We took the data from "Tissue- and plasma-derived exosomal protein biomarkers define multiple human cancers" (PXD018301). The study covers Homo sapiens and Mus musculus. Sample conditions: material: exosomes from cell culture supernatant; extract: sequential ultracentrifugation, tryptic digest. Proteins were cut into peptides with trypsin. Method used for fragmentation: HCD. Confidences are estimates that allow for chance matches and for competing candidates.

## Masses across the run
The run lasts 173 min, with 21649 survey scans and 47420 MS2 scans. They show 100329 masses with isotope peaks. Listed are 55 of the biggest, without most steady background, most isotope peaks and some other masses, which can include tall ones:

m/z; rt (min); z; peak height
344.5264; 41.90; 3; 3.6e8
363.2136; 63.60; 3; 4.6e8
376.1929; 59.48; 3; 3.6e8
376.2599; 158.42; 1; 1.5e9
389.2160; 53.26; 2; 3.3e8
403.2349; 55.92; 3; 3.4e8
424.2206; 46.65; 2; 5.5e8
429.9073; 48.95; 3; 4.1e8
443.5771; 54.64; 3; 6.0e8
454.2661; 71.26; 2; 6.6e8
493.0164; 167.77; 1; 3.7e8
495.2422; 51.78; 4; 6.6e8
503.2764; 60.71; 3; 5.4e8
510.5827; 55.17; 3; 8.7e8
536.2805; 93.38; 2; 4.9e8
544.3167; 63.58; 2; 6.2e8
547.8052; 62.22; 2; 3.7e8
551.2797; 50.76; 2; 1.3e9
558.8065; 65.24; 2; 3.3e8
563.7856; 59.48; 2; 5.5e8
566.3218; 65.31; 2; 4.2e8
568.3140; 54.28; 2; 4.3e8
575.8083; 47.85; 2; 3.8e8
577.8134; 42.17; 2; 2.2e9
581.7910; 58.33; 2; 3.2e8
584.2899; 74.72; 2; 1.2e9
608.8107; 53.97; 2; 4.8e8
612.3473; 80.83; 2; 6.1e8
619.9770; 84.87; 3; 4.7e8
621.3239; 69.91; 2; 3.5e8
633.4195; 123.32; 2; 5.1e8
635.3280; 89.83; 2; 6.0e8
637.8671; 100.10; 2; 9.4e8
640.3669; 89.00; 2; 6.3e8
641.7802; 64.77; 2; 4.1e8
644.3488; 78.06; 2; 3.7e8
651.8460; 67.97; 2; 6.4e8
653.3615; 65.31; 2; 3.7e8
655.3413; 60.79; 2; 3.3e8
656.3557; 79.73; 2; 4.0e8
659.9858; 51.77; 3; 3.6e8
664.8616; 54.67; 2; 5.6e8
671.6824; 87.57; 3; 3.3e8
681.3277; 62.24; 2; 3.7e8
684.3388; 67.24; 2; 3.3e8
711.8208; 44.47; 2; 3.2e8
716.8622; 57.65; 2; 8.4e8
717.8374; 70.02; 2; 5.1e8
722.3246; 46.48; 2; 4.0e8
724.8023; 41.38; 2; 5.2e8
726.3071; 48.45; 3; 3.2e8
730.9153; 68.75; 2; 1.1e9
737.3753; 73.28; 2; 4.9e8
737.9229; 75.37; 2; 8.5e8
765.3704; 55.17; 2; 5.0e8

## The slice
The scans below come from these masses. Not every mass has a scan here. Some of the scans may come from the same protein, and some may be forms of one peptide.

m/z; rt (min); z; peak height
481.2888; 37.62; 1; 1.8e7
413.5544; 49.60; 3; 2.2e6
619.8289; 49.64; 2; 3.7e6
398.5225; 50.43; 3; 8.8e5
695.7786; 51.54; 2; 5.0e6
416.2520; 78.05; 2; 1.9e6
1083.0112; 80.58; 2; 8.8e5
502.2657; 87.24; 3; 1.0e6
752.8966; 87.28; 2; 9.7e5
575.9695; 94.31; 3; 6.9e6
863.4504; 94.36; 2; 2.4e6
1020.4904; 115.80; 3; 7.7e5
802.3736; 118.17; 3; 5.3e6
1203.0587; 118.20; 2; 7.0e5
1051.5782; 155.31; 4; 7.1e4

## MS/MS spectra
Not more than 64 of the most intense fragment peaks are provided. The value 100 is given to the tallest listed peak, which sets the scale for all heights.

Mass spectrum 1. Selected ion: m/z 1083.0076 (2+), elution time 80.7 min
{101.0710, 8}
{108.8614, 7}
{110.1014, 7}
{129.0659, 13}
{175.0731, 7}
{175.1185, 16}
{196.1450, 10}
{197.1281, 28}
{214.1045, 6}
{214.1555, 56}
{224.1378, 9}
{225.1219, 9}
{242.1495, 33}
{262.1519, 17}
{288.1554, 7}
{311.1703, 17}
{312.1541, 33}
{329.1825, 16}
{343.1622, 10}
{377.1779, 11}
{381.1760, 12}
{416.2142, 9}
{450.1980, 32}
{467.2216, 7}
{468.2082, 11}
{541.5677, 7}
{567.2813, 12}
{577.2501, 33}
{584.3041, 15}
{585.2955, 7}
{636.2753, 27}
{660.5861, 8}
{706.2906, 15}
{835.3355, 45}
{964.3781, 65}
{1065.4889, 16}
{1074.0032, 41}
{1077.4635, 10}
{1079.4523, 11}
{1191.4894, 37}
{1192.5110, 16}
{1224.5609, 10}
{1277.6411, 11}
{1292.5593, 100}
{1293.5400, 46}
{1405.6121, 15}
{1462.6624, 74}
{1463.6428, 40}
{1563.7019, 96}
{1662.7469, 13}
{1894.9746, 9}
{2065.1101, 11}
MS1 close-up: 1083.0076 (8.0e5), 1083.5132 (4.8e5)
Annotated peaks: y1 (175.1185), y4 (577.2501), y5 (706.2906), y6 (835.3355), y7 (964.3781), y8 (1077.4635), y9 (1191.4894), y10 (1292.5593), y12 (1462.6624), y13 (1563.7019), b2 (242.1495), b3 (329.1825), b4 (416.2142), b2-18 (224.1378), b2-17 (225.1219), b3-18 (311.1703), b3-17 (312.1541), b6-18 (584.3041), b6-17 (585.2955), a1 (101.0710), a2 (214.1555), parent-18^2 (1074.0032), internal SS (175.0731), internal LSS (288.1554)
Leading candidate: QLSSSVTGLTNIEEENC[Carbamidomethyl]QR 0.99

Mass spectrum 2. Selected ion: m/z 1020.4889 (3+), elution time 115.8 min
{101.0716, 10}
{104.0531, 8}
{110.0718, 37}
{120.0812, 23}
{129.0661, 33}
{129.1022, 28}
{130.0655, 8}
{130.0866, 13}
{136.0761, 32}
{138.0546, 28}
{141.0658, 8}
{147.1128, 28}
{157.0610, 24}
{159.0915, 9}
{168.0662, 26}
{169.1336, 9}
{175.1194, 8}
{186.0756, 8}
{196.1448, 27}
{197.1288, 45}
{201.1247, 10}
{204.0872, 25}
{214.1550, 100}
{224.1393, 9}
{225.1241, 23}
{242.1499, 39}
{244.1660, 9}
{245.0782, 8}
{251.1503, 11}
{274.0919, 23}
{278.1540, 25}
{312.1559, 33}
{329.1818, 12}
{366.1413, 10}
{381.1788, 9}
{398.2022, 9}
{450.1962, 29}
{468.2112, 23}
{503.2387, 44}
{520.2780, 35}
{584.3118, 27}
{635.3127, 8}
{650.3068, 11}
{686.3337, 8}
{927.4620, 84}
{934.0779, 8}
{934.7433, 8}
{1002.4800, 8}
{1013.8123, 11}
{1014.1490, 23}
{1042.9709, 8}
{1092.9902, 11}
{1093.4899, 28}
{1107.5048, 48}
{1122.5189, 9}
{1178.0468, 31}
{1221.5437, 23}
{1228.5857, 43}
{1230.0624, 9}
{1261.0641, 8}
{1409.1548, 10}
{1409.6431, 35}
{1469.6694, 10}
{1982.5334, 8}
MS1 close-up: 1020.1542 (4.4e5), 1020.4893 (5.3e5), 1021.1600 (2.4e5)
Annotated peaks: y1 (147.1128), y2 (278.1540), y4 (520.2780), y5 (635.3127), y11 (1469.6694), y17^2 (1092.9902), y19^2 (1178.0468), y20^2 (1228.5857), b2 (242.1499), b3 (329.1818), b5 (503.2387), y1-18 (129.1022), y1-17 (130.0866), b2-18 (224.1393), b2-17 (225.1241), b3-17 (312.1559), b4-18 (398.2022), b6-18 (584.3118), b7-17 (686.3337), b22-17^2 (1261.0641), a1 (101.0716), a2 (214.1550), parent-18^3 (1013.8123), parent-17^3 (1014.1490), internal LS (201.1247), internal DE (245.0782), immonium M (104.0531), immonium Y (136.0761), y17^2 13C (1093.4899)
Leading candidate: QLSSSVTGLTNIEEENC[Carbamidomethyl]QRYLDELMK isolated at M+2 0.90

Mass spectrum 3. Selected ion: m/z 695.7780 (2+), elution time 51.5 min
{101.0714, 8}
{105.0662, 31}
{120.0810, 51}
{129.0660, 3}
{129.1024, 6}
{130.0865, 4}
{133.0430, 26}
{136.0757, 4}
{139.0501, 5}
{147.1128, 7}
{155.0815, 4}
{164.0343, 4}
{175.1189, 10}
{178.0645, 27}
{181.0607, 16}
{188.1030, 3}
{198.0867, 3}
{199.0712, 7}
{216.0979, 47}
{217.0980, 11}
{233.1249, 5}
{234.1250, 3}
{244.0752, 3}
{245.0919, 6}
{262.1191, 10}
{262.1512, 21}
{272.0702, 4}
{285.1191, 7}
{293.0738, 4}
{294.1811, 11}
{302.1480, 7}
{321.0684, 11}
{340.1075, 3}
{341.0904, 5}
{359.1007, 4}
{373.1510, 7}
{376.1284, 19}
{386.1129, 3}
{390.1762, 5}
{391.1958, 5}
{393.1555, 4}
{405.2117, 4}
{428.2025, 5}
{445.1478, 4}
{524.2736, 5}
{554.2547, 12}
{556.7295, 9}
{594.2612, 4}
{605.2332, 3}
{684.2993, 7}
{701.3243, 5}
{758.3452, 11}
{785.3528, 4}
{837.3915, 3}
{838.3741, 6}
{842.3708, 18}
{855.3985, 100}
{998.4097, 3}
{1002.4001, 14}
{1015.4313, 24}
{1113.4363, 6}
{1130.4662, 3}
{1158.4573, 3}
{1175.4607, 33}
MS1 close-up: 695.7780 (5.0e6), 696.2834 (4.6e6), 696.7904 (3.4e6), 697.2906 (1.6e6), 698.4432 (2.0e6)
Annotated peaks: y1 (175.1189), y2 (262.1512), y3 (391.1958), y4 (554.2547), y5 (701.3243), y6 (758.3452), y7 (855.3985), y7^2 (428.2025), y8 (1015.4313), y9 (1175.4607), b2 (216.0979), b3 (376.1284), y5-17 (684.2993), y7-18 (837.3915), y7-17 (838.3741), y8-17 (998.4097), b2-18 (198.0867), b2-17 (199.0712), b3-17 (359.1007), a2 (188.1030), internal PG (155.0815), internal C[Carbamidomethyl]C[Carbamidomethyl]-28 (293.0738), internal PGF (302.1480), internal C[Carbamidomethyl]C[Carbamidomethyl] (321.0684), immonium Q (101.0714), immonium F (120.0810), immonium C(cam) (133.0430), immonium Y (136.0757)
Leading candidate: SQC[Carbamidomethyl]C[Carbamidomethyl]PGFYESR 0.99
Probably mixed in: FNQC[Carbamidomethyl]GTC[Carbamidomethyl]TEFK, 2+, precursor 696.29. Ions: y1 (147.1128), b2 (262.1191), y2 (294.1811), b3 (390.1762), y4 (524.2736), y6 (785.3528), y7 (842.3708), y8 (1002.4001), y9 (1130.4662)

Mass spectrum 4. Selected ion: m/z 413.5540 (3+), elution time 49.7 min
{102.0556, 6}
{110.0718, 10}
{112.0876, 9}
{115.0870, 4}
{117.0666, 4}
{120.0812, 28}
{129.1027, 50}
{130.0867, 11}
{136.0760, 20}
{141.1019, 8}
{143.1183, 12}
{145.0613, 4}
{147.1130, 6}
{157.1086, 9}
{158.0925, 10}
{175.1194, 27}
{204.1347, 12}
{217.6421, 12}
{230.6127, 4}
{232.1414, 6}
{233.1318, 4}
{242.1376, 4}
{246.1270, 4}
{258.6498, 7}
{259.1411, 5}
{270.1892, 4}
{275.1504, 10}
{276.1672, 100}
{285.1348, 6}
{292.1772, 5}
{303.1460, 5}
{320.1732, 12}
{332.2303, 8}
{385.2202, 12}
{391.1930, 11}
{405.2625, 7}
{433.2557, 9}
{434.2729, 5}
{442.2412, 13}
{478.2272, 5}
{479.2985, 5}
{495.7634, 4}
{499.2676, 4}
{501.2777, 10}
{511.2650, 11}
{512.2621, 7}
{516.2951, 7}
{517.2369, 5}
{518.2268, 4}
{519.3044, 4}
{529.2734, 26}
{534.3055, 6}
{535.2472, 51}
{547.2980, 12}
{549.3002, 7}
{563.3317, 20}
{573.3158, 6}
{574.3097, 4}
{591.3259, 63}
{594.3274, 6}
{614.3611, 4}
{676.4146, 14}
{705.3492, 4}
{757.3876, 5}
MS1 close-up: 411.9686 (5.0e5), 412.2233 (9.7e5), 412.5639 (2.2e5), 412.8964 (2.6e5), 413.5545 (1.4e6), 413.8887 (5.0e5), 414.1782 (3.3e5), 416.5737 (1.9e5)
Annotated peaks: y1 (175.1194), y2 (276.1672), y3 (391.1930), y4 (478.2272), y5 (535.2472), y7 (705.3492), b2 (320.1732), b3 (433.2557), b4 (534.3055), b5 (591.3259), y1-18 (157.1086), y1-17 (158.0925), y2-17 (259.1411), y4-18^2 (230.6127), y5-18 (517.2369), y5-17 (518.2268), b2-17 (303.1460), b4-18 (516.2951), b4-18^2 (258.6498), b5-18 (573.3158), a2 (292.1772), a3 (405.2625), a5 (563.3317), internal GS-28 (117.0666), internal GS (145.0613), immonium R-17 (112.0876), immonium Y (136.0760)
Leading candidate: RYLTGIGSDTR 0.99

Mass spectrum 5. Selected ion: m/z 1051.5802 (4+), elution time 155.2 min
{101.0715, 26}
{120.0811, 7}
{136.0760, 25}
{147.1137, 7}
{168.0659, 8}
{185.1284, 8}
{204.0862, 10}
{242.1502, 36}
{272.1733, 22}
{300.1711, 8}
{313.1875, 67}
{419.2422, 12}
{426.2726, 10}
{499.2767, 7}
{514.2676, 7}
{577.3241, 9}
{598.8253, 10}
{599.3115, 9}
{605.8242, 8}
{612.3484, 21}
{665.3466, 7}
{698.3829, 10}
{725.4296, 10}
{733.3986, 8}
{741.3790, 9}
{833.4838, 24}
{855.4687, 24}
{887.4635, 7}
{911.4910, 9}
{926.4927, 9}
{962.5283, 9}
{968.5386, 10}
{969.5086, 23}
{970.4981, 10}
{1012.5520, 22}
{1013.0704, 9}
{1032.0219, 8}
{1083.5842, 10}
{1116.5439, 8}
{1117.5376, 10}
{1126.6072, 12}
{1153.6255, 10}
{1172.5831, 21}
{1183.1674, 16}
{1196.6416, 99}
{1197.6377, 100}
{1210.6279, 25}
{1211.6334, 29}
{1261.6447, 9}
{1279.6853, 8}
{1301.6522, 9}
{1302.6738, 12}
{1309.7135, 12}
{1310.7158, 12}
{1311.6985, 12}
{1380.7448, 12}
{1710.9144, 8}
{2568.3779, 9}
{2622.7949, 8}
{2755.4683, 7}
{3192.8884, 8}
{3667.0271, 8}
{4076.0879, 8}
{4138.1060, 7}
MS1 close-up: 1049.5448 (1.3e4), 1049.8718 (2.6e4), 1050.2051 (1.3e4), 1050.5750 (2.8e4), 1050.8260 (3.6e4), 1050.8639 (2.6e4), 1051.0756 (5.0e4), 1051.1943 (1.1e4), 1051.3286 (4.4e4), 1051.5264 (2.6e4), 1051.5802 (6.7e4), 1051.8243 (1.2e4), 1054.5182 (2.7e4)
Annotated peaks: y1 (147.1137), b5 (599.3115), b8^2 (499.2767), b10^2 (612.3484), b19^2 (1126.6072), b20^2 (1183.1674), y23-17^2 (1172.5831), b16-18^2 (968.5386), immonium Q (101.0715), immonium F (120.0811)
Leading candidate: DIELQIRELILRFISNPNSIILAVTAANTDM[Oxidation]ATSEALK isolated at M+3 0.30

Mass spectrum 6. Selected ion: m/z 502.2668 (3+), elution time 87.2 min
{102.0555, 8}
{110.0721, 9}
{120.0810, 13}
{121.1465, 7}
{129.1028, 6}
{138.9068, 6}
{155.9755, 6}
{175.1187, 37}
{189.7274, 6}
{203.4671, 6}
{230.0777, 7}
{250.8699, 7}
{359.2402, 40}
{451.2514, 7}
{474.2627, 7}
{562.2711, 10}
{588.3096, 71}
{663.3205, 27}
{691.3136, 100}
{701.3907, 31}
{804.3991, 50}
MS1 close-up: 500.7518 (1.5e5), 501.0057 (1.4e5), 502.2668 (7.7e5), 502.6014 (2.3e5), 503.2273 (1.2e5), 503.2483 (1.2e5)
Annotated peaks: y1 (175.1187), y3 (359.2402), y4 (474.2627), y5 (588.3096), y6 (701.3907), b4 (562.2711), b5 (691.3136), b6 (804.3991), internal ND (230.0777), immonium E (102.0555)
Leading candidate: [Formyl]-NKYQELINDIAR 0.85

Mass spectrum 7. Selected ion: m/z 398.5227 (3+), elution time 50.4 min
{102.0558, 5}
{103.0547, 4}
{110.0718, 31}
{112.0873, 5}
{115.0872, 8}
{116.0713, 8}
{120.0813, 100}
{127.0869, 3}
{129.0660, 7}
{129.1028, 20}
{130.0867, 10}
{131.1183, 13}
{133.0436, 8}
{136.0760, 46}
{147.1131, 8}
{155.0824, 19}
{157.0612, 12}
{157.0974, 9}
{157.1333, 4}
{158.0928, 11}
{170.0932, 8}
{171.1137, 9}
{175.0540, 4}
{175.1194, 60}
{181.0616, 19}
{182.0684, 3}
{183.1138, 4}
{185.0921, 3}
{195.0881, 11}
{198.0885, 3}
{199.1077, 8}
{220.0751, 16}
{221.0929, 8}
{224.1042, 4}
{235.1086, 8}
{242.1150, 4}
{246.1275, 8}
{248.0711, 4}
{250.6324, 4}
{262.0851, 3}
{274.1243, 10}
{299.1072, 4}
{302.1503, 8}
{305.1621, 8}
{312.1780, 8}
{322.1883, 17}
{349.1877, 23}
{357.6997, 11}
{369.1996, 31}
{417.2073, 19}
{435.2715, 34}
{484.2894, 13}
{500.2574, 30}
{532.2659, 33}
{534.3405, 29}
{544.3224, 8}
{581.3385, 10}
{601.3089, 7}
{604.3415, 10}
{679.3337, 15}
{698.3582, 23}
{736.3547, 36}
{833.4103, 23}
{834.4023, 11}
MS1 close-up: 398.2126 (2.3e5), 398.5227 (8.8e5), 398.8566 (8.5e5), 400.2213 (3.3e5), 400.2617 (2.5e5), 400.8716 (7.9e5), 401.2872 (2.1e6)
Annotated peaks: y1 (175.1194), y2 (312.1780), y3 (369.1996), y4 (532.2659), y5 (679.3337), y6 (736.3547), y7 (833.4103), y7^2 (417.2073), b2 (274.1243), y1-17 (158.0928), a2 (246.1275), internal PG-28 (127.0869), internal PG (155.0824), internal SP-28 (157.0974), internal SP (185.0921), internal GH (195.0881), internal C[Carbamidomethyl]S-28 (220.0751), internal YG (221.0929), internal SPG-18 (224.1042), internal SPG (242.1150), internal C[Carbamidomethyl]S (248.0711), internal PGF (302.1503), immonium H (110.0718), immonium R-17 (112.0873), immonium F (120.0813), immonium C(cam) (133.0436), immonium Y (136.0760)
Leading candidate: IC[Carbamidomethyl]SPGFYGHR 0.99

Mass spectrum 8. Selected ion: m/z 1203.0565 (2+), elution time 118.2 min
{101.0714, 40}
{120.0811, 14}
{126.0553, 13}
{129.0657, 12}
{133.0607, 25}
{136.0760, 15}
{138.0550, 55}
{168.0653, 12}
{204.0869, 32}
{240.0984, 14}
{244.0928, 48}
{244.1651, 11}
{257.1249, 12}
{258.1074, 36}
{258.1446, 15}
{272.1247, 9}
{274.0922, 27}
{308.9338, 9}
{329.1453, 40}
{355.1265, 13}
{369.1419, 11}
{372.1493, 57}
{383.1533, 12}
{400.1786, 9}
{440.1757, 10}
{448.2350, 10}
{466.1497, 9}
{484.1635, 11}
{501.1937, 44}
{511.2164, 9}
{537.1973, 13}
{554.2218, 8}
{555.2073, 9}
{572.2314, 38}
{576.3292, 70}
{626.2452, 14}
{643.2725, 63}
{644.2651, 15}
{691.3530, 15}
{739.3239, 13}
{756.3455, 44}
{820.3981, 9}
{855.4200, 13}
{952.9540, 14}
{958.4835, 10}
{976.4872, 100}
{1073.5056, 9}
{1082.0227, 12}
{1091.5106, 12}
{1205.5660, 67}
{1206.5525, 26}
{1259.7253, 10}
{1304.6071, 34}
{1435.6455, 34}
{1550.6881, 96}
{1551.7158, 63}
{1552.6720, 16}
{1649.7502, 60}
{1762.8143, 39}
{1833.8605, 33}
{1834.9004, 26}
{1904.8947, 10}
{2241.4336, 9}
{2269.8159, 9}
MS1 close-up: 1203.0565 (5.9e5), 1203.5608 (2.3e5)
Annotated peaks: y4 (576.3292), y5 (691.3530), y6 (820.3981), y8 (976.4872), y9 (1091.5106), y10 (1205.5660), y11 (1304.6071), y12 (1435.6455), y13 (1550.6881), y14 (1649.7502), y15 (1762.8143), y16 (1833.8605), y17 (1904.8947), y17^2 (952.9540), b2 (244.0928), b3 (372.1493), b4 (501.1937), b5 (572.2314), b6 (643.2725), b7 (756.3455), b8 (855.4200), y8-18 (958.4835), y9-18 (1073.5056), b3-17 (355.1265), b4-17 (484.1635), b5-18 (554.2218), b5-17 (555.2073), b6-17 (626.2452), b7-17 (739.3239), internal QE-18 (240.0984), internal QQ (257.1249), internal QE (258.1074), internal EAA (272.1247), internal QEA (329.1453), internal QEAA (400.1786), immonium Q (101.0714)
Leading candidate: DQQEAALVDMVNDGVEDLRC[Carbamidomethyl]K 0.99

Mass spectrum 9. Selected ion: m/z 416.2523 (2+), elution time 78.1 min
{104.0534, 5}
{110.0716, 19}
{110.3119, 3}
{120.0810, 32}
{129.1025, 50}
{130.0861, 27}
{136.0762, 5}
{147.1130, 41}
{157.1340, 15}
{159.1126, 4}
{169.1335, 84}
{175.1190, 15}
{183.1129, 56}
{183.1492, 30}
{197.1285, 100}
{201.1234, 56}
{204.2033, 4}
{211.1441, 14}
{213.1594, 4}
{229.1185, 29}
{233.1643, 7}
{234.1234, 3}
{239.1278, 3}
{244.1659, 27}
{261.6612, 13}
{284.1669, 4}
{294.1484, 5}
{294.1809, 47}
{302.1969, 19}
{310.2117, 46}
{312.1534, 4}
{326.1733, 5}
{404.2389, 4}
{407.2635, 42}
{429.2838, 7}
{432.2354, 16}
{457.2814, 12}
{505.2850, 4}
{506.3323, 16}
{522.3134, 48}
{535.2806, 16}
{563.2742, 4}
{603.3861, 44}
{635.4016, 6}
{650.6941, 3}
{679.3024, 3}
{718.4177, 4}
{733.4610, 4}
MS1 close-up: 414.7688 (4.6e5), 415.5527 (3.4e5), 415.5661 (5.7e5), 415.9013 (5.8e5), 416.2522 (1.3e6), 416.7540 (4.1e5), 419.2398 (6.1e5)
Annotated peaks: y1 (147.1130), y2 (294.1809), y3 (407.2635), y4 (506.3323), y5 (603.3861), y5^2 (302.1969), y6 (718.4177), b2 (229.1185), b3 (326.1733), y1-18 (129.1025), y1-17 (130.0861), a2 (201.1234), internal PVL (310.2117), internal DPV (312.1534), internal PVLF (457.2814), immonium F (120.0810)
Leading candidate: LDPVLFK 0.99

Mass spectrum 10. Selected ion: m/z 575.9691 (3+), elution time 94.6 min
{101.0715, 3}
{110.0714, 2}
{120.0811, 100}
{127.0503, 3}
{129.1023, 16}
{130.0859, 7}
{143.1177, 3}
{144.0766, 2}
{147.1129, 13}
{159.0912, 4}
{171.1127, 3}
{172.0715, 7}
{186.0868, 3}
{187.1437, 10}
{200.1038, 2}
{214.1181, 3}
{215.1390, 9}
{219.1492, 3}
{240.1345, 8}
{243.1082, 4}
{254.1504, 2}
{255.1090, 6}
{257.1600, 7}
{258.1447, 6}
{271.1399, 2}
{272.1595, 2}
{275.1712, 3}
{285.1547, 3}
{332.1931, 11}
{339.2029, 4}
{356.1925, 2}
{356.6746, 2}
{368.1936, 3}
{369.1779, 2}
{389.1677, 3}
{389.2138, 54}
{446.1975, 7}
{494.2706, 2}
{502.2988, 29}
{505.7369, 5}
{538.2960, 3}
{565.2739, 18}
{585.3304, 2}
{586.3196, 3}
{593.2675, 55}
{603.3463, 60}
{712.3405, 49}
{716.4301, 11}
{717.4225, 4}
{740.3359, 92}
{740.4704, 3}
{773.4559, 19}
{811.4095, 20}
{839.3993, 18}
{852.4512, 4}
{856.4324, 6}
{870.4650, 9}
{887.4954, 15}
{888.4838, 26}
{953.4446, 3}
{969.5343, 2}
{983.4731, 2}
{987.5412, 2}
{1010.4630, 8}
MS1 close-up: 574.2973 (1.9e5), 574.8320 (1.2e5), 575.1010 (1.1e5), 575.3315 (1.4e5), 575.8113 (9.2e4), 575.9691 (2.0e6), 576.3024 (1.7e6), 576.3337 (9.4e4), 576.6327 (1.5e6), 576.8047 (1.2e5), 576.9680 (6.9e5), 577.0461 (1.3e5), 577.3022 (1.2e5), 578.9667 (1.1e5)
Annotated peaks: y1 (147.1129), y2 (275.1712), y3 (332.1931), y4 (389.2138), y5 (502.2988), y6 (603.3463), y7 (716.4301), y8 (773.4559), y9 (887.4954), b4 (446.1975), b5 (593.2675), b6 (740.3359), b7 (839.3993), b8 (953.4446), b9 (1010.4630), b9^2 (505.7369), y1-18 (129.1023), y1-17 (130.0859), y2-18 (257.1600), y2-17 (258.1447), y6-18 (585.3304), y6-17 (586.3196), y9-17 (870.4650), y10-17 (969.5343), b2-17 (255.1090), a5 (565.2739), a6 (712.3405), a7 (811.4095), internal GL-28 (143.1177), internal NG-28 (144.0766), internal GL (171.1127), internal NG (172.0715), internal GQ (186.0868), internal LT-28 (187.1437), internal VN (214.1181), internal LT (215.1390), internal GGQ (243.1082), internal GLT-18 (254.1504), internal VNG (271.1399), internal GLT (272.1595), internal NGL (285.1547), internal LGGQ (356.1925), immonium Q (101.0715), immonium F (120.0811)
Leading candidate: DRSSFFVNGLTLGGQK 0.99

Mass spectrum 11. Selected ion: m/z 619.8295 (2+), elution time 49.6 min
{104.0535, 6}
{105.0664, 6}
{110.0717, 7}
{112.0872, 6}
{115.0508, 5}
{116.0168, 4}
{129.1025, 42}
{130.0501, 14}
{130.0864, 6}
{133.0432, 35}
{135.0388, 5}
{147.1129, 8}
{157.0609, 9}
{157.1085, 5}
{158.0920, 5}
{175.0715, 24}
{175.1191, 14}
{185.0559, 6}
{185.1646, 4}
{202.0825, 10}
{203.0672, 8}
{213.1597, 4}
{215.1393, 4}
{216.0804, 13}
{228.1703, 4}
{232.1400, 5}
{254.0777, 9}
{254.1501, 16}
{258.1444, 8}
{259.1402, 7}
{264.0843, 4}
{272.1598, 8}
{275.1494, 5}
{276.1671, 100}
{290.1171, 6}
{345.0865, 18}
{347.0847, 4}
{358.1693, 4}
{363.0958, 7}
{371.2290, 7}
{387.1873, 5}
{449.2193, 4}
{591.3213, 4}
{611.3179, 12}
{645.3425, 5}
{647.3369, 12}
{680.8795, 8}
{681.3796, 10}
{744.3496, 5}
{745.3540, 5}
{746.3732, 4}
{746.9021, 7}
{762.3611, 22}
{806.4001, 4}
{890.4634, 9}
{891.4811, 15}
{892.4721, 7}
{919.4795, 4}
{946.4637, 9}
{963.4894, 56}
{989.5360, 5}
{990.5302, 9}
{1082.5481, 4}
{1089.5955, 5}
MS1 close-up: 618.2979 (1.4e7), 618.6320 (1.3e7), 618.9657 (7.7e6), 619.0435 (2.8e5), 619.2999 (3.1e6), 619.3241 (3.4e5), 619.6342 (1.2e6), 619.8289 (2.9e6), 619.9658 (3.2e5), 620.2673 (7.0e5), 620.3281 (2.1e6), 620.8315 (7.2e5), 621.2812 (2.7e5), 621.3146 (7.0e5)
Same neutral mass as scan 4, at another charge and at about the same time. The peaks in common include that scan's b5, y1 and y2.
Annotated peaks: y1 (175.1191), y2 (276.1671), y8 (806.4001), y9 (919.4795), y10 (1082.5481), b5 (591.3213), b9 (963.4894), y1-18 (157.1085), y1-17 (158.0920), y2-17 (259.1402), b9-17 (946.4637), parent-17^2 (611.3179), internal LTG-18 (254.1501), internal IGS (258.1444), internal LTG (272.1598), immonium R-17 (112.0872)
Leading candidate: RYLTGIGSDTR 0.99

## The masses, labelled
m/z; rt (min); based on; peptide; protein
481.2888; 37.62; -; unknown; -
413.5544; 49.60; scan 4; RYLTGIGSDTR; EXT1
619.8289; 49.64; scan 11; RYLTGIGSDTR; EXT1
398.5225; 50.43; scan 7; IC[Carbamidomethyl]SPGFYGHR; Megf10
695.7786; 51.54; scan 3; SQC[Carbamidomethyl]C[Carbamidomethyl]PGFYESR; Megf10
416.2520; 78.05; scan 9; LDPVLFK; EXT1 (or a close relative)
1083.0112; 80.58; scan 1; QLSSSVTGLTNIEEENC[Carbamidomethyl]QR; IQGAP1
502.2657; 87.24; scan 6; [Formyl]-NKYQELINDIAR; IQGAP1
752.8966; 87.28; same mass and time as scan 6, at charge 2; [Formyl]-NKYQELINDIAR; IQGAP1
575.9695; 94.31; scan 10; DRSSFFVNGLTLGGQK; Pfn1
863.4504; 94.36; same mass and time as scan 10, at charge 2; DRSSFFVNGLTLGGQK; Pfn1
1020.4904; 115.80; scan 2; QLSSSVTGLTNIEEENC[Carbamidomethyl]QRYLDELMK isolated at M+2; IQGAP1
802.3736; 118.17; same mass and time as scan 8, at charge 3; DQQEAALVDMVNDGVEDLRC[Carbamidomethyl]K; GSTP1
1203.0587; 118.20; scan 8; DQQEAALVDMVNDGVEDLRC[Carbamidomethyl]K; GSTP1
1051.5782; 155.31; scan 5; DIELQIRELILRFISNPNSIILAVTAANTDM[Oxidation]ATSEALK isolated at M+3 (only a guess); DNM1L, if the peptide is right

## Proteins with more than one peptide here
- Scans 1, 2 and 6: 3 peptides of Ras GTPase-activating-like protein IQGAP1 (IQGAP1, P46940). These scans cover residues 478-503 and 1476-1487 of its 1657 residues.
- Scans 3 and 7: 2 peptides of Multiple epidermal growth factor-like domains protein 10 (Megf10, Q6DIB5, Mus musculus). These scans cover residues 92-102 and 614-623 of its 1147 residues.
- Scans 4, 9 and 11: 2 peptides of Exostosin-1 (EXT1, Q16394). These scans cover residues 270-280 and 724-730 of its 746 residues. 1 of the peptides could also come from a close relative.